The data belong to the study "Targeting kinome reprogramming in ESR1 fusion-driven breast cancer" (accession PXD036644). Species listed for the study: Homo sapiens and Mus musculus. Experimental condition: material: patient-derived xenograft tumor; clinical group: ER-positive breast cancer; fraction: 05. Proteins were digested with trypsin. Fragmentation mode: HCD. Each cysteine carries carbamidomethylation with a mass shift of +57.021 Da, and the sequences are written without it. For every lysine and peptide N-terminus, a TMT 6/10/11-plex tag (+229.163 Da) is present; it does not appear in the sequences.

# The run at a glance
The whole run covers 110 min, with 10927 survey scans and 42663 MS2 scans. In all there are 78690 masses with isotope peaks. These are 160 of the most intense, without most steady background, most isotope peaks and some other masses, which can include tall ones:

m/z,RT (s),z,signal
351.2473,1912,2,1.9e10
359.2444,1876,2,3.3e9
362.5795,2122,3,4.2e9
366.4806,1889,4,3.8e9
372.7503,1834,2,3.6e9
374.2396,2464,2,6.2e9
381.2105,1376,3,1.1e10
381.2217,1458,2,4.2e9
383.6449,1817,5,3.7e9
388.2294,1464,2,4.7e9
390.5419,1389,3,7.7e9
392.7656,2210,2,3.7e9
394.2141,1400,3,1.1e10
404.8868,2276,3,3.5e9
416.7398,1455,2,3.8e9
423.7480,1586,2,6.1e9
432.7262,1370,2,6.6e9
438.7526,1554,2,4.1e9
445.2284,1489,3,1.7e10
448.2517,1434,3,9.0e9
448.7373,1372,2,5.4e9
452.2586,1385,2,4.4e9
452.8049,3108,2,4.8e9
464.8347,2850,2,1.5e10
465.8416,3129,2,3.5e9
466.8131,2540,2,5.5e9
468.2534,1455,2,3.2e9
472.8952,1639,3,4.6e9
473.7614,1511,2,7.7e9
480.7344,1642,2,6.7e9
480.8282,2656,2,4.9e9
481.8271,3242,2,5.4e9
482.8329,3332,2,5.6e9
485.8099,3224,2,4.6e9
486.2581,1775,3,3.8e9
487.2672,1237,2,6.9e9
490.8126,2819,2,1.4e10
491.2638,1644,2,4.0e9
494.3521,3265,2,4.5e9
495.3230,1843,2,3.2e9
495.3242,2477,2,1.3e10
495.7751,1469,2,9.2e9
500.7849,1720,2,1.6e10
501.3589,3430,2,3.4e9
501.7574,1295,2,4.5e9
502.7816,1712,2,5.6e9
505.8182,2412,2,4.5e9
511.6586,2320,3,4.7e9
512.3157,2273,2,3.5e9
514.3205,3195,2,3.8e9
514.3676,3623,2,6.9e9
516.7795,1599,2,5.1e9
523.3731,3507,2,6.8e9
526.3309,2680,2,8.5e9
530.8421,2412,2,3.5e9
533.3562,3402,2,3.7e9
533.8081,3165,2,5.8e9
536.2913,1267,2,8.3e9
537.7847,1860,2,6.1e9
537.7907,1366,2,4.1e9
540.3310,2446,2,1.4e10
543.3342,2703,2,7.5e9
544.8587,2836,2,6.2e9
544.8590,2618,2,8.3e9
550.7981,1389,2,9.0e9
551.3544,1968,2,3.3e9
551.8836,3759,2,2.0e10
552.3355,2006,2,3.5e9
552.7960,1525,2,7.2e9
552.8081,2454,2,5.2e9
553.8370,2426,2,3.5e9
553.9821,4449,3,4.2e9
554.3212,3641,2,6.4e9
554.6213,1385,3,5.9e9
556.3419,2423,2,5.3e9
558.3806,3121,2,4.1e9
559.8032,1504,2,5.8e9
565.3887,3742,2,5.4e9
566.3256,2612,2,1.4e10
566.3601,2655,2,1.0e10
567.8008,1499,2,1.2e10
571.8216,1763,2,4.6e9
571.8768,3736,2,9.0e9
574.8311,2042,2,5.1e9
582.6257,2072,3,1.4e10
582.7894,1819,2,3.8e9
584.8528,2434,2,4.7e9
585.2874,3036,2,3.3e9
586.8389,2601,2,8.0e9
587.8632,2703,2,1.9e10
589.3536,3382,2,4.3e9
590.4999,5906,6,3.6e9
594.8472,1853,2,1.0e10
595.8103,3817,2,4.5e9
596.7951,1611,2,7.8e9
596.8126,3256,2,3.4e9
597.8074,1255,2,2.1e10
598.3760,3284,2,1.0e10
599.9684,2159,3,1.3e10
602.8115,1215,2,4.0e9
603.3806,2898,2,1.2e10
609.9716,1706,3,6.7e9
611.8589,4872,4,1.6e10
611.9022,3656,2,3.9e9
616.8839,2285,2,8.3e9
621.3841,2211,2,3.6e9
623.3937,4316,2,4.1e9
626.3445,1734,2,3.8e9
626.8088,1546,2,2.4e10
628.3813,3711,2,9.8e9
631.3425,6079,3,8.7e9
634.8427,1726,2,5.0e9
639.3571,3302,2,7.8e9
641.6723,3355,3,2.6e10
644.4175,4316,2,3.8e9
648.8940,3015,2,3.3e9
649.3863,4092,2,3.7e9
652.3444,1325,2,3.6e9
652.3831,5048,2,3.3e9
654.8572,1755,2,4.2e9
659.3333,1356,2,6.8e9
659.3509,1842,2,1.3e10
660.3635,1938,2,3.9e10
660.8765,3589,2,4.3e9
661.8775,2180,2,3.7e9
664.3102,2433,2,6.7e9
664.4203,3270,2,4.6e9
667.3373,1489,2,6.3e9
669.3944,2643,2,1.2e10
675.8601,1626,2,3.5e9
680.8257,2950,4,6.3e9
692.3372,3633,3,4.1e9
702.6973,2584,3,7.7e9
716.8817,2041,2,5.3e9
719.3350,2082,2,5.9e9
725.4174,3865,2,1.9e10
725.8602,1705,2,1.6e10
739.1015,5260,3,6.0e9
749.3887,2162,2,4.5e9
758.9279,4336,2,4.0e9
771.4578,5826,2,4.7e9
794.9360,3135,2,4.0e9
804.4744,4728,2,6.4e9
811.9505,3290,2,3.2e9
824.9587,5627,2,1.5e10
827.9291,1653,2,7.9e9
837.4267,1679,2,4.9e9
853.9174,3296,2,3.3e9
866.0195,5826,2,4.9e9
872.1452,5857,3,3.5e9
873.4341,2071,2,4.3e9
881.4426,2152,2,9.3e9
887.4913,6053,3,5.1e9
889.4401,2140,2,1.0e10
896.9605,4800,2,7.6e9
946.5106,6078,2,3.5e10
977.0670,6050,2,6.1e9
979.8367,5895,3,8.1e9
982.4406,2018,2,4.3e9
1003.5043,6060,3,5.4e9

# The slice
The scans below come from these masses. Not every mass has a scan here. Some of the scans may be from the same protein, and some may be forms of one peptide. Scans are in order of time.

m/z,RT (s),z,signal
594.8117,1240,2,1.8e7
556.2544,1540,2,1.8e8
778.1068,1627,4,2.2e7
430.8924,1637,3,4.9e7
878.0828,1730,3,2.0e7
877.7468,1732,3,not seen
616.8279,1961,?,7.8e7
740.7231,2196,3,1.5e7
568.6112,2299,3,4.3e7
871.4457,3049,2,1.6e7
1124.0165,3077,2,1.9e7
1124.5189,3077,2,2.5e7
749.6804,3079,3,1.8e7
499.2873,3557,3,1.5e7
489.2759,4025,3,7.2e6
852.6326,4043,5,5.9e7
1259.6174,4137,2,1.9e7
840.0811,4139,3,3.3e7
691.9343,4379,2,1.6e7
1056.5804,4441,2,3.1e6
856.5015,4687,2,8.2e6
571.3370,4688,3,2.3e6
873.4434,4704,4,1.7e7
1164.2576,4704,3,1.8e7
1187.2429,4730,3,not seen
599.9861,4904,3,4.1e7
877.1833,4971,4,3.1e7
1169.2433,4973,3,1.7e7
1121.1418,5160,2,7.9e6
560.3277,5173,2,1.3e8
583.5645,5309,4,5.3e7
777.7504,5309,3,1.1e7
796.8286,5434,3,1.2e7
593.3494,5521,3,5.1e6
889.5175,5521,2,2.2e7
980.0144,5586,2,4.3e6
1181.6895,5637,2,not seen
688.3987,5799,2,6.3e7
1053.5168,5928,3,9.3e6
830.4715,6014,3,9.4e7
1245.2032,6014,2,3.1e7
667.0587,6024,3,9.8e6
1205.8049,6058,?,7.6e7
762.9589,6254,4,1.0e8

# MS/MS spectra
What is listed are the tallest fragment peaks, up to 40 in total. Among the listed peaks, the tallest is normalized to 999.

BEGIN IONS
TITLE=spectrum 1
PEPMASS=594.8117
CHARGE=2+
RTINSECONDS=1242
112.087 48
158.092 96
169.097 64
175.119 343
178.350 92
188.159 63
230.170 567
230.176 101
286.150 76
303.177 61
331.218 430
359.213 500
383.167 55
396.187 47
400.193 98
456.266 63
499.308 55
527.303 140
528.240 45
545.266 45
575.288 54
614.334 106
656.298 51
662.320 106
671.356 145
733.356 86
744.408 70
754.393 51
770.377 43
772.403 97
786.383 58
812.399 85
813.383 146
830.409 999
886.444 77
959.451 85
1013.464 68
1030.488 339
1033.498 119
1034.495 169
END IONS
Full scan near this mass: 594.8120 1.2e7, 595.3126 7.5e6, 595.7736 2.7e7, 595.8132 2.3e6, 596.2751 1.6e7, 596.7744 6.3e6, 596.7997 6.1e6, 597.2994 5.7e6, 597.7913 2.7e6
Identified fragments: 830.409 (y8); 230.170 (whole tag); 359.213 (b1); 331.218 (a1); 175.119 (y1); 813.383 (y8-NH3); 671.356 (b5); 527.303 (b3); 614.334 (b4); 662.320 (y6); 400.193 (y3-NH3); 772.403 (b6); 158.092 (y1-NH3); 733.356 (y7); 812.399 (y8-H2O); 886.444 (b7); 286.150 (y2-NH3); 744.408 (a6); 169.097 (internal-PA); 456.266 (b2); 303.177 (y2); 499.308 (a3); 575.288 (y5); 754.393 (b6-H2O); 112.087 (imm R-NH3); 528.240 (internal-PASGTN)
Peptide: EPASGTNQR, almost certain, 99%
Source protein: COP9 signalosome complex subunit 7a (Cops7a, Q9CZ04, Mus musculus)

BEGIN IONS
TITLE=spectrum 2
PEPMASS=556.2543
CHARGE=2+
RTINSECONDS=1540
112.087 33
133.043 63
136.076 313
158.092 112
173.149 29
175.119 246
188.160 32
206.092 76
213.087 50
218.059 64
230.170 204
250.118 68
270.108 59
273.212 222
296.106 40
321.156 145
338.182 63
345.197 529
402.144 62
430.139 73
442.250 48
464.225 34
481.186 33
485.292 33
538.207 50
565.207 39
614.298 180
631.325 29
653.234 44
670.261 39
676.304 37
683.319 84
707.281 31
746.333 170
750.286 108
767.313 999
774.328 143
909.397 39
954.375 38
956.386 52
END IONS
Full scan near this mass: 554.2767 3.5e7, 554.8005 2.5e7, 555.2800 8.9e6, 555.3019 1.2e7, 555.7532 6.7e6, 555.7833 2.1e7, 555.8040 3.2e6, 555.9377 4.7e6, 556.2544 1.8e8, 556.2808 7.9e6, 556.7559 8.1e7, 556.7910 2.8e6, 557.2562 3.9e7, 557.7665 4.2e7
Identified fragments: 767.313 (y6); 345.197 (b1); 136.076 (imm Y); 175.119 (y1); 230.170 (whole tag); 614.298 (b4); 746.333 (a5); 321.156 (y2-NH3); 774.328 (b5); 158.092 (y1-NH3); 750.286 (y6-NH3); 430.139 (internal-PDGC); 218.059 (internal-GC); 338.182 (y2); 133.043 (imm C(cam)); 270.108 (internal-PDG); 538.207 (y4-NH3); 213.087 (internal-PD); 442.250 (b2); 653.234 (y5-NH3); 670.261 (y5); 112.087 (imm R-NH3); 481.186 (y3-NH3)
Peptide: DPDGCYR, almost certain, 99%
Source protein: Cytochrome c oxidase assembly factor 7 (COA7, Q96BR5)

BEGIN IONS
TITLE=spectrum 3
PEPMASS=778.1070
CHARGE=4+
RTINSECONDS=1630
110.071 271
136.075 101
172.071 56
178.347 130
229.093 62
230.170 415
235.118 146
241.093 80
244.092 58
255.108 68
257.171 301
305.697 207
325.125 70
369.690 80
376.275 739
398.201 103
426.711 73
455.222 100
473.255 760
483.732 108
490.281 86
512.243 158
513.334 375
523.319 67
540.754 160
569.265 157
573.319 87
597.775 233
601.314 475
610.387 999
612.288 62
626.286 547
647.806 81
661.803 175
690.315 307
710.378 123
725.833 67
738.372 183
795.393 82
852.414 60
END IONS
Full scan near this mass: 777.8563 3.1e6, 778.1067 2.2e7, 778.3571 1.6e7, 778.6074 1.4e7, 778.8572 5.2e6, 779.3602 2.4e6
Identified fragments: 610.387 (y3); 473.255 (b3); 376.275 (y1); 626.286 (b14(2+)); 601.314 (b4); 230.170 (whole tag); 513.334 (y2); 690.315 (b16(2+)); 257.171 (y2(2+)); 110.071 (imm H); 597.775 (b13(2+)); 305.697 (y3(2+)); 738.372 (b5); 661.803 (b15(2+)); 540.754 (b11(2+)); 512.243 (b10(2+)); 569.265 (b12(2+)); 235.118 (internal-PH); 710.378 (a5); 483.732 (b9(2+)); 398.201 (b6(2+)); 136.075 (imm Y); 455.222 (b8(2+)); 573.319 (a4); 795.393 (b6); 369.690 (b5(2+)); 426.711 (b7(2+)); 725.833 (b17(2+)); 229.093 (internal-GGGG); 852.414 (b7); 244.092 (internal-DQ); 172.071 (internal-GGG)
Peptide: AGDQHGGGGGGGGGAGAAGGGGGGENYDDPHK, almost certain, 99%
Source protein: Heterogeneous nuclear ribonucleoprotein L (HNRNPL, P14866)

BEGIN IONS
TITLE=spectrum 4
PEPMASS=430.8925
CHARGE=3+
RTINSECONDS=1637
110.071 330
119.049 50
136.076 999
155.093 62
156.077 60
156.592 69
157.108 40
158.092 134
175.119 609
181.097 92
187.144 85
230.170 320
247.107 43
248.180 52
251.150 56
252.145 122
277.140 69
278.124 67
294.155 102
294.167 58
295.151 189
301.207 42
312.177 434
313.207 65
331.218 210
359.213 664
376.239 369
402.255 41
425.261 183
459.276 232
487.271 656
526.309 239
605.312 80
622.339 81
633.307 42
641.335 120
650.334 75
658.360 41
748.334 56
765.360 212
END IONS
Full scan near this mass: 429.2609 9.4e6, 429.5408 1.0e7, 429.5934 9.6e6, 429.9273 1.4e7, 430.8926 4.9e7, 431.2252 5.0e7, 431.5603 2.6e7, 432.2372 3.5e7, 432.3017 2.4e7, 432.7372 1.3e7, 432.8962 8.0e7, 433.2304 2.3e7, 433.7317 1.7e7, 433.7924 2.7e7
Identified fragments: 136.076 (imm Y); 359.213 (b1); 487.271 (b2); 175.119 (y1); 312.177 (y2); 110.071 (imm H); 230.170 (whole tag); 526.309 (y4); 459.276 (a2); 765.360 (b4); 331.218 (a1); 295.151 (y2-NH3); 425.261 (y3); 158.092 (y1-NH3); 641.335 (y5); 622.339 (a3); 650.334 (b3); 156.592 (y2(2+)); 294.167 (y2-H2O); 251.150 (internal-IH); 748.334 (b4-NH3); 633.307 (b3-NH3); 157.108 (y1-H2O)
Peptide: EQYDTIHR, almost certain, 99%
Source protein: Pre-mRNA-splicing factor CWC22 homolog (CWC22, Q9HCG8)

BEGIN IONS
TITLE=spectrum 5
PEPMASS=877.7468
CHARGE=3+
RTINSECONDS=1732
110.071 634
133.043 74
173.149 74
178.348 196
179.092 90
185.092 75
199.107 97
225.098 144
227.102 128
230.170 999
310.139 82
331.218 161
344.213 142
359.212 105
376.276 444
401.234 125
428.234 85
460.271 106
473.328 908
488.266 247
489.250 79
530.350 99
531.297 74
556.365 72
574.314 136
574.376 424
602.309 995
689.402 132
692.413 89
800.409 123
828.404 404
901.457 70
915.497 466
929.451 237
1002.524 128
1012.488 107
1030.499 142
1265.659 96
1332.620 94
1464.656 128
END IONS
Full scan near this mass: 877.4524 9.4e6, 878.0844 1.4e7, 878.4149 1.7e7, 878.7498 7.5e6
Identified fragments: 230.170 (whole tag); 602.309 (b4); 473.328 (y2); 110.071 (imm H); 915.497 (y6); 376.276 (y1); 574.376 (y3); 828.404 (b6); 488.266 (b3); 929.451 (b7); 225.098 (internal-HS); 344.213 (b1); 1030.499 (b8); 574.314 (a4); 689.402 (y4); 227.102 (internal-PE); 1002.524 (y7); 401.234 (b2); 800.409 (a6); 1012.488 (b8-H2O); 460.271 (a3); 199.107 (internal-TP); 1332.620 (b12); 185.092 (internal-SP); 133.043 (imm C(cam)); 556.365 (y3-H2O); 901.457 (a7)
Peptide: NGSNPETTTSGGCHSPEDTPK, almost certain, 99%
Source protein: Golgin subfamily A member 2 (GOLGA2, Q08379)

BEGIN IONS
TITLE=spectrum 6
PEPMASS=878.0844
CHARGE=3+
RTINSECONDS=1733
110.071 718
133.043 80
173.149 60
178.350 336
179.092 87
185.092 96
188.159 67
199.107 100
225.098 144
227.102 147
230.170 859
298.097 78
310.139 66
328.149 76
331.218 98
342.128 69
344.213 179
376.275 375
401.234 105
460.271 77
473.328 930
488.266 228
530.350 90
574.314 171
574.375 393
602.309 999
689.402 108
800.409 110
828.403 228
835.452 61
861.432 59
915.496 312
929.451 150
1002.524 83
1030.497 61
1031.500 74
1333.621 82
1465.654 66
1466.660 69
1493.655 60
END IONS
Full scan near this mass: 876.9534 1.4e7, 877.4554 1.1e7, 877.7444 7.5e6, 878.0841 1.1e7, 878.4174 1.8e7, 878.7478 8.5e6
Identified fragments: 602.309 (b4); 473.328 (y2); 230.170 (whole tag); 110.071 (imm H); 574.375 (y3); 376.275 (y1); 915.496 (y6); 488.266 (b3); 828.403 (b6); 344.213 (b1); 574.314 (a4); 929.451 (b7); 227.102 (internal-PE); 225.098 (internal-HS); 800.409 (a6); 689.402 (y4); 401.234 (b2); 199.107 (internal-TP); 185.092 (internal-SP); 1002.524 (y7); 133.043 (imm C(cam)); 298.097 (internal-CH); 460.271 (a3); 328.149 (internal-PET); 1031.500 (b8+i); 342.128 (internal-PED); 310.139 (internal-PET-H2O); 1030.497 (b8)
Peptide: NGSNPETTTSGGCHSPEDTPK selected as M+1, almost certain, 99%
Source protein: Golgin subfamily A member 2 (GOLGA2, Q08379)

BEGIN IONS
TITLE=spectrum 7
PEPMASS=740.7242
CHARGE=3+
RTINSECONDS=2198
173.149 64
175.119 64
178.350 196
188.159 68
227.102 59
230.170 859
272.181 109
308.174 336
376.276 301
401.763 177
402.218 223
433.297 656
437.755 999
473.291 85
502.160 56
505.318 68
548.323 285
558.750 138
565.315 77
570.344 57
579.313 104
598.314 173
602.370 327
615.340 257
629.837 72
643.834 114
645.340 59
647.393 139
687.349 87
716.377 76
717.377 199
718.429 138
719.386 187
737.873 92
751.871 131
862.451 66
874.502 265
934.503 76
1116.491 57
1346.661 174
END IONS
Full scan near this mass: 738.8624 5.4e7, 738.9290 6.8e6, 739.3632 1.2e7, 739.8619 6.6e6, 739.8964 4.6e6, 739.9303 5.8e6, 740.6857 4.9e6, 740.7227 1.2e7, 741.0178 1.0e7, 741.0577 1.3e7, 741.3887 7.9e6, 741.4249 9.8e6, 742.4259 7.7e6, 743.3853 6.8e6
Identified fragments: 437.755 (b4(2+)); 230.170 (whole tag); 433.297 (y2); 376.276 (y1); 548.323 (y3); 874.502 (b4); 402.218 (b2); 1346.661 (y11); 647.393 (y4); 718.429 (y5); 751.871 (b10(2+)); 643.834 (b8(2+)); 579.313 (b7(2+)); 687.349 (b9(2+)); 473.291 (internal-DK); 934.503 (y7); 570.344 (internal-KDP)
Peptide: GDKDPGEESEAVDGK, almost certain, 99%
Source protein: Probable E3 ubiquitin-protein ligase HECTD4 (HECTD4, Q9Y4D8)

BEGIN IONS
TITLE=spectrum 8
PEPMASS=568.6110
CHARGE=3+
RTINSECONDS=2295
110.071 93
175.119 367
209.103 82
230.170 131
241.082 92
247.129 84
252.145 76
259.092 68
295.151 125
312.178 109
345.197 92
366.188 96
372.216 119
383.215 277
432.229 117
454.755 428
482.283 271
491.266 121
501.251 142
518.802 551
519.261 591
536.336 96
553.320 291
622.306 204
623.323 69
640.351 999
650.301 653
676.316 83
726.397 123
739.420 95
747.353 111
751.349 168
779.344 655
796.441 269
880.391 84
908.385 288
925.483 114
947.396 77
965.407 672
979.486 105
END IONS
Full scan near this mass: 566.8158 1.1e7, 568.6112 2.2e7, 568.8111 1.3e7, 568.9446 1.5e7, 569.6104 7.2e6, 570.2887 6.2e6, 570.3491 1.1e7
Identified fragments: 640.351 (y6); 965.407 (b7); 779.344 (b5); 650.301 (b4); 519.261 (b3); 175.119 (y1); 553.320 (y5); 908.385 (b6); 383.215 (y3); 482.283 (y4); 796.441 (y8); 622.306 (a4); 751.349 (a5); 501.251 (b3-H2O); 230.170 (whole tag); 295.151 (y2-NH3); 491.266 (a3); 432.229 (b2); 925.483 (y9); 312.178 (y2); 366.188 (y3-NH3); 739.420 (y7); 110.071 (imm H); 241.082 (internal-EE-H2O); 345.197 (b1); 880.391 (a6); 209.103 (internal-AH); 947.396 (b7-H2O); 623.323 (y6-NH3); 259.092 (internal-EE)
Peptide: DSSMEEGVSAVAHR, almost certain, 99%
Source protein: V-type proton ATPase 116 kDa subunit a 3 (TCIRG1, Q13488)

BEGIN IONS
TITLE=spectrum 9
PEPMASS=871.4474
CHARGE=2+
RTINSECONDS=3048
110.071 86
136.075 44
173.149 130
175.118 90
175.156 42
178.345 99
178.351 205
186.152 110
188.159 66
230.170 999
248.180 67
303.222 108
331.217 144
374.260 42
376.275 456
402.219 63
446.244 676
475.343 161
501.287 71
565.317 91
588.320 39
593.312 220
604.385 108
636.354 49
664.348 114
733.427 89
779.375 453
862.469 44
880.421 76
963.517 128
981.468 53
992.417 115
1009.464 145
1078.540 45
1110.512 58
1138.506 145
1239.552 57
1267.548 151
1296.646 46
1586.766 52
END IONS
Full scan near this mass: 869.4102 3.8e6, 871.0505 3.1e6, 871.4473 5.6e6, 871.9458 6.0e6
Identified fragments: 230.170 (whole tag); 446.244 (b2); 376.275 (y1); 779.375 (b5); 593.312 (b3); 475.343 (y2); 1267.548 (b9); 1138.506 (b8); 1009.464 (b7); 331.217 (b1); 963.517 (y6); 664.348 (b4); 604.385 (y3); 303.222 (a1); 565.317 (a3); 733.427 (y4); 880.421 (b6); 1110.512 (a8); 1239.552 (a9); 981.468 (a7); 636.354 (a4); 1296.646 (y9); 1078.540 (y7); 862.469 (y5)
Peptide: TDFADTEEEVK, almost certain, 99%
Source protein: Isoform 5 of Synaptotagmin-like protein 2 (SYTL2, Q9HCH5-7)

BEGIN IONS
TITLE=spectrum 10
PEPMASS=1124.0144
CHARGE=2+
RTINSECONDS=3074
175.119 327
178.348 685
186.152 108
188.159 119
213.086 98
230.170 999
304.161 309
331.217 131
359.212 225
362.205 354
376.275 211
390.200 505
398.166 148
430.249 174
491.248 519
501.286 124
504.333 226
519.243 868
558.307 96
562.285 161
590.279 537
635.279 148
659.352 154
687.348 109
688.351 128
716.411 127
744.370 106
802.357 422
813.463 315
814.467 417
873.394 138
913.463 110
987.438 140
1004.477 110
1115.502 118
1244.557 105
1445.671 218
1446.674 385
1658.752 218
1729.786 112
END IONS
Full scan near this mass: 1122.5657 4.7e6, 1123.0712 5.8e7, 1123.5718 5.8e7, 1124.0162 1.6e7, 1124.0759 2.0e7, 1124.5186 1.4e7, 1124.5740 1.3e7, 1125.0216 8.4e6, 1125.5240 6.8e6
Identified fragments: 230.170 (whole tag); 519.243 (b2); 590.279 (b3); 491.248 (a2); 390.200 (b1); 802.357 (b5); 362.205 (a1); 175.119 (y1); 304.161 (y2); 1445.671 (y12); 562.285 (a3); 398.166 (internal-PDAN); 635.279 (y5); 987.438 (b7); 873.394 (b6); 1115.502 (b8); 1004.477 (y8); 213.086 (internal-PD)
Peptide: CEAPDANQQLQQAMEER, almost certain, 99%
Source protein: Golgin subfamily A member 2 (GOLGA2, Q08379)
Probably co-isolated: EAAGEGPALYEDPPDQK/2 at m/z 1123.07, with 376.275 (y1); 430.249 (b2); 501.286 (b3); 504.333 (y2); 558.307 (b4); 687.348 (b5); 716.411 (y4); 744.370 (b6); 813.463 (y5)

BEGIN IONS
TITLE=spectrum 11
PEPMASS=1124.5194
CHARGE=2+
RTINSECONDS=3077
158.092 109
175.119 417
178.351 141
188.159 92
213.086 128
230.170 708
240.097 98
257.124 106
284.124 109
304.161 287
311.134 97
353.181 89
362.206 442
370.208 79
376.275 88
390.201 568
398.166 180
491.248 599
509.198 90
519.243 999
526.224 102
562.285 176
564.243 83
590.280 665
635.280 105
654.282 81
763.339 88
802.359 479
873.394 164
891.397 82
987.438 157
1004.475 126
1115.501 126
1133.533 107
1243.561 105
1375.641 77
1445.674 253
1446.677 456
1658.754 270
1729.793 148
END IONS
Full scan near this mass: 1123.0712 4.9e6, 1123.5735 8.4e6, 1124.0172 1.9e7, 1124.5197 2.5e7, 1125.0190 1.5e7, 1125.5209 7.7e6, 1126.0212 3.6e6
Identified fragments: 519.243 (b2); 230.170 (whole tag); 590.280 (b3); 491.248 (a2); 390.201 (b1); 802.359 (b5); 1446.677 (y12+i); 362.206 (a1); 175.119 (y1); 304.161 (y2); 1445.674 (y12); 398.166 (internal-PDAN); 562.285 (a3); 873.394 (b6); 987.438 (b7); 213.086 (internal-PD); 1004.475 (y8); 1115.501 (b8); 158.092 (y1-NH3); 284.124 (internal-APD); 257.124 (internal-QQ); 1243.561 (b9); 635.280 (y5); 526.224 (internal-PDANQ); 763.339 (y6); 564.243 (y4); 891.397 (y7); 654.282 (internal-PDANQQ); 370.208 (internal-QQL)
Peptide: CEAPDANQQLQQAMEER selected as M+1, highly likely, 90%; alternatively CEAPDANQQ(+0.98)LQQAMEER, less likely, 5%
Source protein: Golgin subfamily A member 2 (GOLGA2, Q08379)

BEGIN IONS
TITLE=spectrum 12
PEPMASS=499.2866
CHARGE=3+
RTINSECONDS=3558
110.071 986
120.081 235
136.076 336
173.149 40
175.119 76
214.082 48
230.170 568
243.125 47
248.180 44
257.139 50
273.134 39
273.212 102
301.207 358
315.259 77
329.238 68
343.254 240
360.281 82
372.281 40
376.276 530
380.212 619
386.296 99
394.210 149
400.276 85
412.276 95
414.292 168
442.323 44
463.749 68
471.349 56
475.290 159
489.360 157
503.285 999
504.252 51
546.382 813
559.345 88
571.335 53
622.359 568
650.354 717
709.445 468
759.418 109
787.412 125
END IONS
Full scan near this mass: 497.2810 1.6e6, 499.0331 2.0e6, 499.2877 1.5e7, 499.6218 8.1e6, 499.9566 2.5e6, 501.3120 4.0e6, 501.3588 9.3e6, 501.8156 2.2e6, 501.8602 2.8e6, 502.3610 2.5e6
Identified fragments: 503.285 (b2); 110.071 (imm H); 546.382 (y3); 650.354 (b3); 622.359 (a3); 230.170 (whole tag); 376.276 (y1); 709.445 (y4); 136.076 (imm Y); 343.254 (b1); 120.081 (imm F); 475.290 (a2); 489.360 (y2); 394.210 (b4(2+)); 787.412 (b4); 759.418 (a4); 315.259 (a1); 471.349 (y2-H2O); 504.252 (b6(2+))
Peptide: LCFHYGIK, almost certain, 99%
Source protein: Ubiquitin-like modifier-activating enzyme 7 (UBA7, P41226)

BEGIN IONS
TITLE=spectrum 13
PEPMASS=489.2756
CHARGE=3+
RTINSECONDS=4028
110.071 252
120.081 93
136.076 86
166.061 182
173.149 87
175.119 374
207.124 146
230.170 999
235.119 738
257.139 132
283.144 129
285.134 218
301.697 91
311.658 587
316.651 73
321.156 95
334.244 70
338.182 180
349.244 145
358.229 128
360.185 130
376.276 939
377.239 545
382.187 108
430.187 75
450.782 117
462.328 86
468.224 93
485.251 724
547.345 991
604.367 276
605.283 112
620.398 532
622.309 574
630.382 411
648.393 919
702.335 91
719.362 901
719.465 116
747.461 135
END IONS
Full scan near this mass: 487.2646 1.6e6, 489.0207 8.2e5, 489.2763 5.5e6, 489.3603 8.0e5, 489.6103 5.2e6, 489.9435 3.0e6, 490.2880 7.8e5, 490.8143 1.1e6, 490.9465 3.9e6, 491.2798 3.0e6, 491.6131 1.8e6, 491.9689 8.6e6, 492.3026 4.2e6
Identified fragments: 230.170 (whole tag); 547.345 (b3); 648.393 (b4); 719.362 (y5); 235.119 (internal-PH); 485.251 (y3); 311.658 (y4(2+)); 622.309 (y4); 377.239 (b1); 620.398 (a4); 630.382 (b4-H2O); 175.119 (y1); 110.071 (imm H); 285.134 (internal-HF); 338.182 (y2); 207.124 (internal-PH-CO); 349.244 (a1); 747.461 (b5); 257.139 (internal-HF-CO); 360.185 (y5(2+)); 719.465 (a5); 605.283 (y4-NH3); 382.187 (internal-PHF); 321.156 (y2-NH3); 120.081 (imm F); 468.224 (y3-NH3); 702.335 (y5-NH3); 462.328 (a2); 136.076 (imm Y)
Peptide: FLGTVPHFYR, almost certain, 99%
Source protein: Isoform 5 of Synaptotagmin-like protein 2 (SYTL2, Q9HCH5-7) (or a close relative)

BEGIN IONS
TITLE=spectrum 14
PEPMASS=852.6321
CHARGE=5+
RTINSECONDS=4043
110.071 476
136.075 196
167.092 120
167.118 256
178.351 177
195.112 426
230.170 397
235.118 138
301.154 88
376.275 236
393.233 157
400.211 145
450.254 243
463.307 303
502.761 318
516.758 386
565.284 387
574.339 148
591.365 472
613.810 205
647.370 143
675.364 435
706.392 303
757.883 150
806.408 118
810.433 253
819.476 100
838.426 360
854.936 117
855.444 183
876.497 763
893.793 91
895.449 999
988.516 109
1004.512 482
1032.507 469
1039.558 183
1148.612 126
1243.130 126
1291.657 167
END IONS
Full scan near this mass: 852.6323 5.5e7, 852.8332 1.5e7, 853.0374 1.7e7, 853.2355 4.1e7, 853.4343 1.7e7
Identified fragments: 895.449 (b6); 876.497 (y6); 1004.512 (a7); 110.071 (imm H); 591.365 (y3); 1032.507 (b7); 675.364 (b4); 195.112 (internal-PP); 230.170 (whole tag); 565.284 (b8(2+)); 516.758 (b7(2+)); 838.426 (b5); 463.307 (y2); 706.392 (y4); 167.118 (internal-PP-CO); 810.433 (a5); 450.254 (b2); 376.275 (y1); 613.810 (b9(2+)); 136.075 (imm Y); 1039.558 (y7); 393.233 (b1); 574.339 (y3-NH3); 647.370 (a4); 235.118 (internal-HP); 819.476 (y5)
Peptide: YGPQYGHPPPPPPPPEYGPHADSPVLM(+15.99)VYGLDQSK, highly likely, 90%
Source protein: Heterogeneous nuclear ribonucleoprotein L (HNRNPL, P14866)

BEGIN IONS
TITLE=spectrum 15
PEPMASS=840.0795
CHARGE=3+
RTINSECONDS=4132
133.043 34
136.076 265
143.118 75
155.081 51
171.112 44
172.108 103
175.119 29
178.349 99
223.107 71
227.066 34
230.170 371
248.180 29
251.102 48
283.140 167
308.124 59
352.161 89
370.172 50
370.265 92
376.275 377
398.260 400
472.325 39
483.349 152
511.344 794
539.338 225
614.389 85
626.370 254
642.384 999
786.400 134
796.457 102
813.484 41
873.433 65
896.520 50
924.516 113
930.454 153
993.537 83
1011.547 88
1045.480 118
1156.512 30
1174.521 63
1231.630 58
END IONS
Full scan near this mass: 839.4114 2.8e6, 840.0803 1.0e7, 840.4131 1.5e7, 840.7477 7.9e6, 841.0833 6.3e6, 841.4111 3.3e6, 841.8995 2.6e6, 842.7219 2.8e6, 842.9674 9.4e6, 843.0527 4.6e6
Identified fragments: 642.384 (b4); 511.344 (b3); 398.260 (b2); 376.275 (y1); 230.170 (whole tag); 136.076 (imm Y); 626.370 (y3); 539.338 (y2); 283.140 (internal-PGQ); 930.454 (y6); 483.349 (a3); 786.400 (y4); 1045.480 (y7); 924.516 (b7); 796.457 (b6); 370.265 (a2); 1011.547 (b8); 614.389 (a4); 993.537 (b8-H2O); 143.118 (internal-GL-CO); 223.107 (internal-SY-CO); 873.433 (y5); 1174.521 (y8); 308.124 (internal-SYG); 1231.630 (b10); 155.081 (internal-PG); 370.172 (internal-PGQS); 896.520 (a7); 251.102 (internal-SY); 171.112 (internal-GL); 133.043 (imm C(cam)); 1156.512 (y8-H2O)
Peptide: PAIMPGQSYGLEDGSCSYK, almost certain, 99%
Source protein: Heterogeneous nuclear ribonucleoprotein L (HNRNPL, P14866)

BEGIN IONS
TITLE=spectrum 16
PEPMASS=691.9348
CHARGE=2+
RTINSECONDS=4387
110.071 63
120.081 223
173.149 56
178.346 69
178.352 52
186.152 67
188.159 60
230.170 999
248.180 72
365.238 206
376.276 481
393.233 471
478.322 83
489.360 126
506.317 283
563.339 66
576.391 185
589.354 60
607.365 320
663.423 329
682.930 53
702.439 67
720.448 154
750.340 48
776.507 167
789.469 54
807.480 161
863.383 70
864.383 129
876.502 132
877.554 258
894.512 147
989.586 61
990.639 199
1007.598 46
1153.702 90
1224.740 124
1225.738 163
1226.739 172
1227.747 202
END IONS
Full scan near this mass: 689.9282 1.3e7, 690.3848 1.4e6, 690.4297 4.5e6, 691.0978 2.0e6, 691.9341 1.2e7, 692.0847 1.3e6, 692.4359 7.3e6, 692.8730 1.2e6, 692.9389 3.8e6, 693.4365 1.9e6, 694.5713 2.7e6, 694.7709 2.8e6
Identified fragments: 230.170 (whole tag); 376.276 (y1); 393.233 (b1); 663.423 (y4); 607.365 (b3); 506.317 (b2); 877.554 (y6); 365.238 (a1); 990.639 (y7); 576.391 (y3); 776.507 (y5); 807.480 (b5); 720.448 (b4); 894.512 (b6); 876.502 (b6-H2O); 489.360 (y2); 478.322 (a2); 702.439 (b4-H2O); 989.586 (b7-H2O); 589.354 (b3-H2O); 789.469 (b5-H2O); 682.930 (precursor-H2O(2+)); 1007.598 (b7)
Peptide: YLTLSSIK, almost certain, 99%
Source protein: ADP-ribosylation factor-like protein 5B (ARL5B, Q96KC2)

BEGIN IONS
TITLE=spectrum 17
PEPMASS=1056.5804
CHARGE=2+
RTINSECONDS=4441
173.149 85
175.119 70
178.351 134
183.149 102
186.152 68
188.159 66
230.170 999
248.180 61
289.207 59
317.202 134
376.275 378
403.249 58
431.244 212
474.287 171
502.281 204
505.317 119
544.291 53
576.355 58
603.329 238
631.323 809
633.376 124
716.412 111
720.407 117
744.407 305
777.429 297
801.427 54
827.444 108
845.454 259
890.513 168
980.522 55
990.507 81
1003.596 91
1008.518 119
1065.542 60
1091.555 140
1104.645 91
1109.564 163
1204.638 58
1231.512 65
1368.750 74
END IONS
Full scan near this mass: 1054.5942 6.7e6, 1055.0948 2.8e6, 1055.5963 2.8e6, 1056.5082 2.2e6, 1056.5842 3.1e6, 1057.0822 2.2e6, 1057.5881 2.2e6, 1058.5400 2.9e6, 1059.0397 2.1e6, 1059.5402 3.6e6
Identified fragments: 230.170 (whole tag); 631.323 (b4); 376.275 (y1); 744.407 (b5); 777.429 (y6); 845.454 (b6); 603.329 (a4); 431.244 (b2); 502.281 (b3); 474.287 (a3); 890.513 (y7); 1109.564 (b8); 1091.555 (b8-H2O); 317.202 (b1); 633.376 (y4); 1008.518 (b7); 505.317 (y2); 720.407 (y5); 716.412 (a5); 827.444 (b6-H2O); 1003.596 (y8); 1104.645 (y9); 990.507 (b7-H2O); 1368.750 (y11); 289.207 (a1); 1204.638 (b9-H2O); 403.249 (a2); 576.355 (y3); 980.522 (a7)
Peptide: SNAEITYTLLGSGAEK, almost certain, 99%
Source protein: Protocadherin Fat 1 (FAT1, Q14517)

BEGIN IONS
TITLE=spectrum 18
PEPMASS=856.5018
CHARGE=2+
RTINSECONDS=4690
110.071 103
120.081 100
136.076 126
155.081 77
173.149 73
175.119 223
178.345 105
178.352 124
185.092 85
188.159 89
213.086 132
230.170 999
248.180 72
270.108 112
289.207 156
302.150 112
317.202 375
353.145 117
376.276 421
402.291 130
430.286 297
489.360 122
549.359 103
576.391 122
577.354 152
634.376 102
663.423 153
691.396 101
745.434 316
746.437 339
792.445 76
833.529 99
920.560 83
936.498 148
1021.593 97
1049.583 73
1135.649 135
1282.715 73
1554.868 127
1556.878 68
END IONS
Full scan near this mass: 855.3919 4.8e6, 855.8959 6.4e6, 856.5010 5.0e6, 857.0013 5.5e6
Identified fragments: 230.170 (whole tag); 376.276 (y1); 317.202 (b1); 430.286 (b2); 289.207 (a1); 663.423 (y4); 577.354 (b3); 936.498 (b8); 1135.649 (y10); 402.291 (a2); 489.360 (y2); 576.391 (y3); 549.359 (a3); 634.376 (b4); 691.396 (b5); 120.081 (imm F); 833.529 (y6); 1021.593 (a9); 920.560 (y7); 792.445 (b6); 1282.715 (y11); 1049.583 (b9)
Peptide: SLFGGTSGLSSLK, almost certain, 99%
Source protein: Probable E3 ubiquitin-protein ligase HECTD4 (HECTD4, Q9Y4D8)

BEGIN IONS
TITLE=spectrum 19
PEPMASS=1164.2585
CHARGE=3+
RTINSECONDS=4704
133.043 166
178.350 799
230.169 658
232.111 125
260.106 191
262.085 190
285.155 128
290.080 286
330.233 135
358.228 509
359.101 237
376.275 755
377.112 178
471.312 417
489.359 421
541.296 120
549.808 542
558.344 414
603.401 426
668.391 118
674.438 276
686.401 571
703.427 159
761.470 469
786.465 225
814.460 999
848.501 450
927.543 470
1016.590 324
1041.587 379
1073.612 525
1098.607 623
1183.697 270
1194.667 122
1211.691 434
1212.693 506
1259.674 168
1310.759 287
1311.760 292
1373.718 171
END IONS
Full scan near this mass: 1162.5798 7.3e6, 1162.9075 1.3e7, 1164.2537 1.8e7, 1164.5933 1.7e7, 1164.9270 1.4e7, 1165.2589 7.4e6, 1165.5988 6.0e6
Identified fragments: 814.460 (b5); 376.275 (y1); 230.169 (whole tag); 1098.607 (b8); 686.401 (b4); 1073.612 (y9); 358.228 (b1); 1212.693 (b9+i); 927.543 (b6); 761.470 (y5); 848.501 (y6); 1211.691 (b9); 603.401 (y3); 489.359 (y2); 471.312 (b2); 558.344 (b3); 1041.587 (b7); 1016.590 (y8); 1311.760 (b10+i); 1310.759 (b10); 290.080 (internal-CE); 674.438 (y4); 1183.697 (a9); 359.101 (internal-CES-H2O); 786.465 (a5); 260.106 (internal-VC); 262.085 (internal-TC); 377.112 (internal-CES); 1373.718 (y12); 1259.674 (y11); 133.043 (imm C(cam)); 330.233 (a1); 285.155 (internal-LNG); 232.111 (internal-VC-CO); 1194.667 (b9-NH3); 668.391 (b4-H2O)
Peptide: QLSQQLNGLVCESATCVNGEGPASSANLK, almost certain, 99%
Source protein: Golgin subfamily A member 2 (GOLGA2, Q08379)

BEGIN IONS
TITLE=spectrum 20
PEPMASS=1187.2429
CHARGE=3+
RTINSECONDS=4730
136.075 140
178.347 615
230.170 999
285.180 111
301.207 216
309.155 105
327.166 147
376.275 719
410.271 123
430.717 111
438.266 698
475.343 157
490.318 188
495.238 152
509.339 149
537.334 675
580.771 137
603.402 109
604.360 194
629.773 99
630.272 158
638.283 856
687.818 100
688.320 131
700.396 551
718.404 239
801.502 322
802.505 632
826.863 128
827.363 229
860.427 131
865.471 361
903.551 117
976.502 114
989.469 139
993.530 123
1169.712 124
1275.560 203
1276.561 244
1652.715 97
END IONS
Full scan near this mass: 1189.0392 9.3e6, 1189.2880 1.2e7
Identified fragments: 230.170 (whole tag); 638.283 (b9(2+)); 376.275 (y1); 438.266 (b2); 537.334 (b3); 700.396 (b4); 865.471 (y5); 1276.561 (b9+i); 718.404 (y4); 827.363 (b12(2+)+i); 301.207 (b1); 1275.560 (b9); 604.360 (y3); 490.318 (y2); 630.272 (b9-NH3(2+)+i); 495.238 (b6(2+)); 509.339 (a3); 136.075 (imm Y); 989.469 (b6); 580.771 (b8(2+)); 860.427 (b5); 688.320 (b10(2+)+i); 826.863 (b12(2+)); 993.530 (y6); 410.271 (a2); 976.502 (y6-NH3); 430.717 (b5(2+)); 687.818 (b10(2+)); 629.773 (b9-NH3(2+)); 1652.715 (b12)
Peptide: AHVYCEGNDVYDVMLNQTNLQFNNNK selected as M+1, highly likely, 90%
Source protein: Poly [ADP-ribose] polymerase 2 (PARP2, Q9UGN5)

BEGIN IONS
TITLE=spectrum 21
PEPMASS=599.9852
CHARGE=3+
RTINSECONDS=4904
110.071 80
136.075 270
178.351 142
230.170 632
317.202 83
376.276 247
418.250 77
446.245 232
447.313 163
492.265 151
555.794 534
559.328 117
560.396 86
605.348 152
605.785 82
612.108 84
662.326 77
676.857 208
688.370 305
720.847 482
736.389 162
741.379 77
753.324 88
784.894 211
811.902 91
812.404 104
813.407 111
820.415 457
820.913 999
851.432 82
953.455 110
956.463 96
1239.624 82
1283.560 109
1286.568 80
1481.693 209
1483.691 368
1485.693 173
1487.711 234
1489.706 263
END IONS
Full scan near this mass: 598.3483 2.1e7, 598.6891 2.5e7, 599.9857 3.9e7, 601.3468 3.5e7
Identified fragments: -
Peptide: not identified

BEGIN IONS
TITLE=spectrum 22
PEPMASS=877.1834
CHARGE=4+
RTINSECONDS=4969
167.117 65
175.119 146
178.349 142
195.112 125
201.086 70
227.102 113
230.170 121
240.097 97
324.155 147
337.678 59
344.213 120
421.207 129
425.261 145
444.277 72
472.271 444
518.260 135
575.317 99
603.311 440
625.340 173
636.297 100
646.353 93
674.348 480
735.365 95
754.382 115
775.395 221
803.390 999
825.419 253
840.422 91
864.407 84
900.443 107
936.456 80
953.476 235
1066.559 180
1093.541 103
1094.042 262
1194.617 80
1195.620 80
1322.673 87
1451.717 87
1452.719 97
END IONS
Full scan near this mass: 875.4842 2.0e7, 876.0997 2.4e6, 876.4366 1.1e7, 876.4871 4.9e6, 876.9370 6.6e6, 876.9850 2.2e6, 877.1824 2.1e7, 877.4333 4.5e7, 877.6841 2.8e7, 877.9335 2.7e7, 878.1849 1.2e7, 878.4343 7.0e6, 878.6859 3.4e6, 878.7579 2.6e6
Identified fragments: 803.390 (b5); 674.348 (b4); 472.271 (b2); 603.311 (b3); 1094.042 (y20(2+)+i); 825.419 (y7); 953.476 (y8); 775.395 (a5); 1066.559 (y9); 625.340 (y5); 324.155 (internal-EPP); 175.119 (y1); 425.261 (y3); 518.260 (internal-PPPPE); 421.207 (internal-EPPP); 195.112 (internal-PP); 230.170 (whole tag); 344.213 (b1); 754.382 (y6); 227.102 (internal-EP); 900.443 (b6); 1093.541 (y20(2+)); 575.317 (a3); 1452.719 (y12+i); 646.353 (a4); 840.422 (y14(2+)); 1322.673 (y11); 1451.717 (y12); 1195.620 (y10+i); 1194.617 (y10); 936.456 (y8-NH3); 444.277 (a2); 201.086 (internal-AE); 167.117 (internal-PP-CO)
Peptide: NQMAEPPPPEPPAGPSEVEQQLQAEAEHLR, almost certain, 99%
Source protein: Golgin subfamily A member 2 (GOLGA2, Q08379)

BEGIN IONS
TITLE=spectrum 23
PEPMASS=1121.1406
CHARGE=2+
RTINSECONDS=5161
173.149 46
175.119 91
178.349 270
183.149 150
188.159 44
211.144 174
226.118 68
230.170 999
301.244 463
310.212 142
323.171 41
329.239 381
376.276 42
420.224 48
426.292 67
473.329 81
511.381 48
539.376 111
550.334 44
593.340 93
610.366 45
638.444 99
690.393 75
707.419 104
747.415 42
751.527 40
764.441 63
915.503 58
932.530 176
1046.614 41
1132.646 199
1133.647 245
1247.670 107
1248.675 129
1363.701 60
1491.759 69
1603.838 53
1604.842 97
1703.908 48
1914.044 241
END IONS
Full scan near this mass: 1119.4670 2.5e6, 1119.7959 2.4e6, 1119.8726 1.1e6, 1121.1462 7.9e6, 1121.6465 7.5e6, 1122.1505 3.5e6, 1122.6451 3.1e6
Identified fragments: 230.170 (whole tag); 301.244 (a1); 329.239 (b1); 1133.647 (y11+i); 1132.646 (y11); 932.530 (y9); 211.144 (internal-PI); 183.149 (internal-PI-CO); 310.212 (internal-PIV); 1248.675 (y12+i); 539.376 (b3); 1247.670 (y12); 707.419 (y6); 638.444 (b4); 1604.842 (y15+i); 593.340 (y5-NH3); 175.119 (y1); 690.393 (y6-NH3); 226.118 (internal-PQ); 426.292 (b2); 764.441 (y7); 915.503 (y9-NH3); 1603.838 (y15); 420.224 (internal-PPPQ); 511.381 (a3); 610.366 (y5); 747.415 (y7-NH3); 323.171 (internal-PPQ); 751.527 (b5)
Peptide: VPIVIQDDSLPAGPPPQIR, almost certain, 99%
Source protein: SUZ RNA-binding domain-containing (SZRD1, Q7Z422)

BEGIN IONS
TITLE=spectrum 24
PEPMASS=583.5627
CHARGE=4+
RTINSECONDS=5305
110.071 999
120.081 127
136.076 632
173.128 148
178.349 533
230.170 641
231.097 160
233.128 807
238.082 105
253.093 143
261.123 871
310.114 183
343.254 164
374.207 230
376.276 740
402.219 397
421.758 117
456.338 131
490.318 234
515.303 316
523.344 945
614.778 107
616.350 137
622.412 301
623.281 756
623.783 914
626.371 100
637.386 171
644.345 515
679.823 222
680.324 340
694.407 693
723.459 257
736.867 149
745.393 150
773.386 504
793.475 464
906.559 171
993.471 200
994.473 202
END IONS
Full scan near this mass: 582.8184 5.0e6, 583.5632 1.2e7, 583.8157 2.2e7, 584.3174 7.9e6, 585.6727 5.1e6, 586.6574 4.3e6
Identified fragments: 110.071 (imm H); 523.344 (y2); 623.783 (b9(2+)+i); 623.281 (b9(2+)); 376.276 (y1); 230.170 (whole tag); 136.076 (imm Y); 644.345 (b4); 773.386 (b5); 402.219 (b2); 680.324 (b10(2+)+i); 515.303 (b3); 622.412 (y3); 723.459 (y4); 679.823 (b10(2+)); 994.473 (b7+i); 993.471 (b7); 310.114 (internal-GHD); 745.393 (a5); 253.093 (internal-HD); 616.350 (a4); 120.081 (imm F); 421.758 (y5-H2O(2+))
Peptide: GDLEEYGHDLLHTVFK, almost certain, 99%
Source protein: Nicotinamide phosphoribosyltransferase (Nampt, Q99KQ4, Mus musculus)

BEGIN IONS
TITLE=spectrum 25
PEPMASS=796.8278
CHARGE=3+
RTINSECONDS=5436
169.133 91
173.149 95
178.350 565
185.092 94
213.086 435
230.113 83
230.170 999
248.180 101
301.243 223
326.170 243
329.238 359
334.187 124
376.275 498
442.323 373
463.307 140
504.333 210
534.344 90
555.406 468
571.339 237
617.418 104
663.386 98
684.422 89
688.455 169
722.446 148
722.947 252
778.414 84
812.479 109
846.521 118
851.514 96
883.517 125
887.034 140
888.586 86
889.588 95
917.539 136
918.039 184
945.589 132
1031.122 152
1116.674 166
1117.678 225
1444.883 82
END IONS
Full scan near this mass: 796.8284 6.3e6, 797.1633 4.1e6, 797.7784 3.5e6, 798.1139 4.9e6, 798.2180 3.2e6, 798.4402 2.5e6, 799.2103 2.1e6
Identified fragments: 230.170 (whole tag); 376.275 (y1); 555.406 (b3); 442.323 (b2); 329.238 (b1); 722.947 (b11(2+)+i); 301.243 (a1); 504.333 (y2); 918.039 (y15(2+)+i); 688.455 (y4); 722.446 (b11(2+)); 917.539 (y15(2+)); 945.589 (y7); 846.521 (y6); 617.418 (y3); 889.588 (b6-NH3+i); 888.586 (b6-NH3); 230.113 (internal-SAA)
Peptide: VILPPRPVLNDVSAALQK, almost certain, 99%
Source protein: Isoform 5 of Synaptotagmin-like protein 2 (SYTL2, Q9HCH5-7) (or a close relative)

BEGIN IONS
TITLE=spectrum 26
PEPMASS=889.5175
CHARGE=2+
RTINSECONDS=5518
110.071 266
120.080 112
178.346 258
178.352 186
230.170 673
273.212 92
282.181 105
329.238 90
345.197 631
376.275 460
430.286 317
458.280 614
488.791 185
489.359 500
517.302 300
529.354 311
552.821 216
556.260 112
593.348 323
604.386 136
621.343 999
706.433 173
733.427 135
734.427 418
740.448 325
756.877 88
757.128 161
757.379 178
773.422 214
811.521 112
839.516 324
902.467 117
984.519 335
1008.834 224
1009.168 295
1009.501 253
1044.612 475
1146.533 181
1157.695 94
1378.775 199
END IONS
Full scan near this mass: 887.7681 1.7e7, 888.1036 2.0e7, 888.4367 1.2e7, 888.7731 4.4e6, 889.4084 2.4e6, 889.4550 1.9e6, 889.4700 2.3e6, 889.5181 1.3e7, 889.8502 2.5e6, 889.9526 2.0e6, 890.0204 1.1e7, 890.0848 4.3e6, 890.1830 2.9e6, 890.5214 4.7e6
Identified fragments: 621.343 (b3); 230.170 (whole tag); 345.197 (b1); 458.280 (b2); 489.359 (y2); 1044.612 (y7); 376.275 (y1); 734.427 (b4); 593.348 (a3); 430.286 (a2); 706.433 (a4); 604.386 (y3); 733.427 (y4); 556.260 (internal-PTIED); 1157.695 (y8)
Peptide: DLYLPTIEDIK, almost certain, 99%
Source protein: Probable E3 ubiquitin-protein ligase HECTD4 (HECTD4, Q9Y4D8)

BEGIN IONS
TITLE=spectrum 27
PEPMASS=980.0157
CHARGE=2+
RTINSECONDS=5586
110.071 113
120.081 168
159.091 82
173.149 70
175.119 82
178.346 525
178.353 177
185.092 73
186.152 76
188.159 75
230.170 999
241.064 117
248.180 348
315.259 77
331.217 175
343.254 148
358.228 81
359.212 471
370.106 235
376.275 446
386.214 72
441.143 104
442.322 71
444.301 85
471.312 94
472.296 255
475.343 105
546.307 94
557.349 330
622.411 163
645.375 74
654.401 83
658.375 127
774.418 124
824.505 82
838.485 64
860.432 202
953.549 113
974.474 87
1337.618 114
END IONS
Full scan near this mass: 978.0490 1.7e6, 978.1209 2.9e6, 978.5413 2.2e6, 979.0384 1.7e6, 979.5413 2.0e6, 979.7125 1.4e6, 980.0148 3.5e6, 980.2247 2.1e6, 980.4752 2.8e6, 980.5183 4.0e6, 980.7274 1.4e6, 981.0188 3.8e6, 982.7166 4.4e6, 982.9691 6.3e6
Identified fragments: 230.170 (whole tag); 359.212 (b1); 376.275 (y1); 472.296 (b2); 860.432 (b5); 331.217 (a1); 120.081 (imm F); 622.411 (y3); 658.375 (b3); 1337.618 (b9); 475.343 (y2); 974.474 (b6); 444.301 (a2); 159.091 (imm W); 838.485 (y5)
Peptide: ELWSDNFTDFVK, almost certain, 99%
Source protein: Serine/threonine-protein kinase 4 (STK4, Q13043)

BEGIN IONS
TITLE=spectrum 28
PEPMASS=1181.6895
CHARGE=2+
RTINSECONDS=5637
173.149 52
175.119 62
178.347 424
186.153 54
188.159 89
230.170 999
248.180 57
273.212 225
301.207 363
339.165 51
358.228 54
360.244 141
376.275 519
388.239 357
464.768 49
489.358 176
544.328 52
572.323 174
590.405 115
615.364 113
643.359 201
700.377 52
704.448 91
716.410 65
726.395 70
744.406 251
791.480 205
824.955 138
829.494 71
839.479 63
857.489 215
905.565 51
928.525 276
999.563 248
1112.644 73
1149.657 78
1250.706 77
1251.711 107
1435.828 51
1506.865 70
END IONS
Identified fragments: 230.170 (whole tag); 376.275 (y1); 301.207 (b1); 388.239 (b2); 928.525 (b8); 744.406 (b6); 999.563 (b9); 273.212 (a1); 857.489 (b7); 791.480 (y5); 643.359 (b5); 489.358 (y2); 572.323 (b4); 360.244 (a2); 590.405 (y3); 615.364 (a5); 1251.711 (y10+i); 704.448 (y4); 1149.657 (y9); 1250.706 (y10); 1112.644 (b10); 829.494 (a7); 726.395 (b6-H2O); 716.410 (a6); 839.479 (b7-H2O); 544.328 (a4)
Peptide: ASPSATLAALTGSTISNTLK, highly likely, 90%
Source protein: Probable E3 ubiquitin-protein ligase HECTD4 (HECTD4, Q9Y4D8)

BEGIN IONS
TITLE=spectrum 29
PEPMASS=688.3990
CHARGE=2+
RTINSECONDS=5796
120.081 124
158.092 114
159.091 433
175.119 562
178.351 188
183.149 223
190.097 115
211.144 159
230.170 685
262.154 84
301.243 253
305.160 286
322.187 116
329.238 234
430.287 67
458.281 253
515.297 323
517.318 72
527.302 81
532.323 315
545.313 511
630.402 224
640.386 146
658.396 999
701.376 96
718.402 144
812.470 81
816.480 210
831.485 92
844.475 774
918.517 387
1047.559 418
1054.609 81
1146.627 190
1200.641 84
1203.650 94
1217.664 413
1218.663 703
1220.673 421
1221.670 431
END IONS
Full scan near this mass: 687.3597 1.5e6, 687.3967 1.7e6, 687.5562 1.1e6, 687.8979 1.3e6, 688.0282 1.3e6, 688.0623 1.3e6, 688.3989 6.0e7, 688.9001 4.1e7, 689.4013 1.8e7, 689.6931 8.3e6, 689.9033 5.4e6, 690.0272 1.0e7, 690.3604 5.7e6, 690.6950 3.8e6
Identified fragments: 658.396 (b4); 844.475 (b5); 230.170 (whole tag); 175.119 (y1); 545.313 (b3); 159.091 (imm W); 1047.559 (y8); 918.517 (y7); 515.297 (y4-NH3); 532.323 (y4); 305.160 (y2-NH3); 458.281 (b2); 301.243 (a1); 329.238 (b1); 630.402 (a4); 183.149 (internal-PI-CO); 816.480 (a5); 211.144 (internal-PI); 640.386 (b4-H2O); 718.402 (y5); 120.081 (imm F); 322.187 (y2); 158.092 (y1-NH3); 701.376 (y5-NH3); 831.485 (y6); 527.302 (b3-H2O); 1054.609 (b7); 517.318 (a3); 430.287 (a2)
Peptide: VESLWPIFR, almost certain, 99%
Source protein: Protein BUD31 homolog (BUD31, P41223)

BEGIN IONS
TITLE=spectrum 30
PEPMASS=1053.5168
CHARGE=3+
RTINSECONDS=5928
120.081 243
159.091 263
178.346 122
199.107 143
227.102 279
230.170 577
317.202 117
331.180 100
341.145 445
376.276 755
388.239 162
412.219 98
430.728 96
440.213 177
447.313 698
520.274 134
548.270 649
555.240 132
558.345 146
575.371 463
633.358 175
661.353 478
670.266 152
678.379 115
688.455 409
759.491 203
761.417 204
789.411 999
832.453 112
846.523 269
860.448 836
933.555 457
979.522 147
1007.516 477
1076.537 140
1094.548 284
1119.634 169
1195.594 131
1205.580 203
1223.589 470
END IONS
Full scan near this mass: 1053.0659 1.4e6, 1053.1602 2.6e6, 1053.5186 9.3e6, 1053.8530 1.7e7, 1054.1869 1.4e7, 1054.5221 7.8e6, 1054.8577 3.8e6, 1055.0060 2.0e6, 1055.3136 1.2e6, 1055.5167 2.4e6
Identified fragments: 789.411 (b5); 860.448 (b6); 376.276 (y1); 447.313 (y2); 548.270 (b3); 230.170 (whole tag); 661.353 (b4); 1007.516 (b7); 1223.589 (b9); 575.371 (y3); 933.555 (y7); 341.145 (internal-PEN); 688.455 (y4); 1094.548 (b8); 227.102 (internal-EP); 846.523 (y6); 159.091 (imm W); 120.081 (imm F); 761.417 (a5); 759.491 (y5); 1205.580 (b9-H2O); 440.213 (internal-PENV); 633.358 (a4); 1119.634 (y8); 388.239 (b2); 670.266 (internal-PENVDD); 979.522 (a7); 558.345 (y3-NH3); 199.107 (internal-EP-CO); 520.274 (a3); 555.240 (internal-PENVD); 1195.594 (a9); 317.202 (b1); 832.453 (a6)
Peptide: SACLQAFSEPENVDDFWSSALQAK, almost certain, 99%
Source protein: Ubiquitin carboxyl-terminal hydrolase 13 (USP13, Q92995)

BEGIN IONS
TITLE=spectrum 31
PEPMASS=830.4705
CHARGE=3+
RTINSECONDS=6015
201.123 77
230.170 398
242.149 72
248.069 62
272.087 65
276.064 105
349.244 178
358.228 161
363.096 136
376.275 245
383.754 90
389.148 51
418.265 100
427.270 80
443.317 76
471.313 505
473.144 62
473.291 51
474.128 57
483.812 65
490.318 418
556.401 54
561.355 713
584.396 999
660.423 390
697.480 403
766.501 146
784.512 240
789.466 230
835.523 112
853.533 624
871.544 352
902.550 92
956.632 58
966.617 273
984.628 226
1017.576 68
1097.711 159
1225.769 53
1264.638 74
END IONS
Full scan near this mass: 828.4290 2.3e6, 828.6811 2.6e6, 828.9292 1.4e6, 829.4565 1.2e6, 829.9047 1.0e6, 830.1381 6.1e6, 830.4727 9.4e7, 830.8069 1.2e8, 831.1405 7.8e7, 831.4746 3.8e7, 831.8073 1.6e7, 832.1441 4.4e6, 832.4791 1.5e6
Identified fragments: 584.396 (b4); 561.355 (y3); 853.533 (b7-H2O); 471.313 (b3); 490.318 (y2); 697.480 (b5); 230.170 (whole tag); 660.423 (y4); 871.544 (b7); 966.617 (b8-H2O); 376.275 (y1); 784.512 (b6); 789.466 (y5); 984.628 (b8); 358.228 (b2); 1097.711 (b9); 766.501 (b6-H2O); 363.096 (internal-SCD); 276.064 (internal-CD); 902.550 (y6); 201.123 (internal-LS); 443.317 (a3); 1264.638 (y9); 242.149 (internal-LQ); 1017.576 (y7); 248.069 (internal-SC); 956.632 (a8); 556.401 (a4); 1225.769 (b10); 473.291 (y2-NH3); 389.148 (internal-CDL)
Peptide: GAIILSSLLQSCDLEVANK, almost certain, 99%
Source protein: Pumilio homolog 3 (PUM3, Q15397)

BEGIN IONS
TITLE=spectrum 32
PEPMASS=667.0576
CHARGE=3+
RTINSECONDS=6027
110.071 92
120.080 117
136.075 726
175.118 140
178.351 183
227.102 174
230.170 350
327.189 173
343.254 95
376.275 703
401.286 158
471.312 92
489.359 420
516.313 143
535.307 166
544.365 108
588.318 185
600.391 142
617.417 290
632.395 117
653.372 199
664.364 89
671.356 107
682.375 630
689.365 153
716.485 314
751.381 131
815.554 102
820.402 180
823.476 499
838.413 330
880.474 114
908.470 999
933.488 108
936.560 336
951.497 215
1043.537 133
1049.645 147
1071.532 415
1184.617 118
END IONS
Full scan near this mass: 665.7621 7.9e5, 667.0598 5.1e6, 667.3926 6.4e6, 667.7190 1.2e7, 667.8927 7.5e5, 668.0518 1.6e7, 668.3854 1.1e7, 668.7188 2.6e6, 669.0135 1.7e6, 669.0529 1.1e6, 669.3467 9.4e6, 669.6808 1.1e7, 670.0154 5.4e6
Identified fragments: 908.470 (b6); 136.075 (imm Y); 376.275 (y1); 682.375 (b4); 489.359 (y2); 1071.532 (b7); 230.170 (whole tag); 716.485 (y4); 617.417 (y3); 227.102 (internal-PE); 535.307 (b3); 600.391 (y3-NH3); 1043.537 (a7); 1184.617 (b8); 120.080 (imm F); 880.474 (a6); 815.554 (y5); 664.364 (b4-H2O)
Peptide: FASFPEYLVVQIK, almost certain, 99%
Source protein: Ubiquitin carboxyl-terminal hydrolase 13 (USP13, Q92995)
Probably co-isolated: IMDYSLLLGIHDIIR/3 at m/z 667.72, with 175.118 (y1); 401.286 (y3); 516.313 (y4); 653.372 (y5); 823.476 (y7); 936.560 (y8); 1049.645 (y9)

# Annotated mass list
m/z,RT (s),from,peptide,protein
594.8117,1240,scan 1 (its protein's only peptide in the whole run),EPASGTNQR,Cops7a (rests on one peptide)
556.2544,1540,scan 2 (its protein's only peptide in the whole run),DPDGCYR,COA7 (rests on one peptide)
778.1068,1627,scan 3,AGDQHGGGGGGGGGAGAAGGGGGGENYDDPHK,HNRNPL
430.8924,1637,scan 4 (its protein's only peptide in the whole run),EQYDTIHR,CWC22 (rests on one peptide)
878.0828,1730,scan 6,NGSNPETTTSGGCHSPEDTPK selected as M+1,GOLGA2
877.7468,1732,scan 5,NGSNPETTTSGGCHSPEDTPK,GOLGA2
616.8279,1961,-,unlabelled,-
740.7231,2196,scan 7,GDKDPGEESEAVDGK,HECTD4
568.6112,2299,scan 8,DSSMEEGVSAVAHR,TCIRG1
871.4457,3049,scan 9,TDFADTEEEVK,SYTL2
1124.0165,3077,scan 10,CEAPDANQQLQQAMEER,GOLGA2
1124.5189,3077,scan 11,CEAPDANQQLQQAMEER selected as M+1,GOLGA2
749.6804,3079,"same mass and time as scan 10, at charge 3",CEAPDANQQLQQAMEER,GOLGA2
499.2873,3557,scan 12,LCFHYGIK,UBA7
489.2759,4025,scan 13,FLGTVPHFYR,SYTL2 (or a close relative)
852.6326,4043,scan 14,YGPQYGHPPPPPPPPEYGPHADSPVLM(+15.99)VYGLDQSK,HNRNPL
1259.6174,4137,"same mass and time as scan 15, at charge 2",PAIMPGQSYGLEDGSCSYK,HNRNPL
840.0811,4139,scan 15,PAIMPGQSYGLEDGSCSYK,HNRNPL
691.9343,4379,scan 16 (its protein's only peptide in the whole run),YLTLSSIK,ARL5B (rests on one peptide)
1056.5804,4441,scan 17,SNAEITYTLLGSGAEK,FAT1
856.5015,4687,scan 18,SLFGGTSGLSSLK,HECTD4
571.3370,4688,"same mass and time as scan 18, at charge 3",SLFGGTSGLSSLK,HECTD4
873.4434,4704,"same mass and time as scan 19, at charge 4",QLSQQLNGLVCESATCVNGEGPASSANLK,GOLGA2
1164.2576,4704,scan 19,QLSQQLNGLVCESATCVNGEGPASSANLK,GOLGA2
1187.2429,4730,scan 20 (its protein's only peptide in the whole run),AHVYCEGNDVYDVMLNQTNLQFNNNK selected as M+1,PARP2 (rests on one peptide)
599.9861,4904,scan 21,unlabelled,-
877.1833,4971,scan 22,NQMAEPPPPEPPAGPSEVEQQLQAEAEHLR,GOLGA2
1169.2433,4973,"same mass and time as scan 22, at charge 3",NQMAEPPPPEPPAGPSEVEQQLQAEAEHLR,GOLGA2
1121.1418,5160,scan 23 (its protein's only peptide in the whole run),VPIVIQDDSLPAGPPPQIR,SZRD1 (rests on one peptide)
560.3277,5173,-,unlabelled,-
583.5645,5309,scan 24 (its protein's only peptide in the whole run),GDLEEYGHDLLHTVFK,Nampt (rests on one peptide)
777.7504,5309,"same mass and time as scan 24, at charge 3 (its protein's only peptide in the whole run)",GDLEEYGHDLLHTVFK,Nampt (rests on one peptide)
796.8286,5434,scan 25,VILPPRPVLNDVSAALQK,SYTL2 (or a close relative)
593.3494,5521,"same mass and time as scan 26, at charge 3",DLYLPTIEDIK,HECTD4
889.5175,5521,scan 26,DLYLPTIEDIK,HECTD4
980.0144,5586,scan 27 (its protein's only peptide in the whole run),ELWSDNFTDFVK,STK4 (rests on one peptide)
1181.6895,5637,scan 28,ASPSATLAALTGSTISNTLK,HECTD4
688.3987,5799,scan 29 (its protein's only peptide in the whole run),VESLWPIFR,BUD31 (rests on one peptide)
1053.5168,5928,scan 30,SACLQAFSEPENVDDFWSSALQAK,USP13
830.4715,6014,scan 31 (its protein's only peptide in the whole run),GAIILSSLLQSCDLEVANK,PUM3 (rests on one peptide)
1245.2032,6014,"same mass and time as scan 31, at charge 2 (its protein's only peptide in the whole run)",GAIILSSLLQSCDLEVANK,PUM3 (rests on one peptide)
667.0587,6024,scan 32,FASFPEYLVVQIK,USP13
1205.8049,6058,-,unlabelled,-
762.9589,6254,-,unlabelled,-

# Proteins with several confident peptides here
- Scans 3, 14 and 15: 3 peptides of Heterogeneous nuclear ribonucleoprotein L (HNRNPL, P14866). These scans cover residues 66-97, 359-393 and 457-475 of its 589 residues.
- Scans 5, 6, 10, 11, 19 and 22: 4 peptides of Golgin subfamily A member 2 (GOLGA2, Q08379). These scans cover residues 52-72, 129-157, 356-372 and 444-473 of its 1002 residues.
- Scans 7, 18, 26 and 28: 4 peptides of Probable E3 ubiquitin-protein ligase HECTD4 (HECTD4, Q9Y4D8). These scans cover residues 92-111, 156-168, 1514-1528 and 2311-2321 of its 3996 residues.
- Scans 9, 13 and 25: 3 peptides of Isoform 5 of Synaptotagmin-like protein 2 (SYTL2, Q9HCH5-7). These scans cover residues 208-218, 392-409 and 637-646 of its 1256 residues. 2 of the peptides could also come from a close relative.
- Scans 30 and 32: 2 peptides of Ubiquitin carboxyl-terminal hydrolase 13 (USP13, Q92995). These scans cover residues 542-565 and 574-586 of its 863 residues.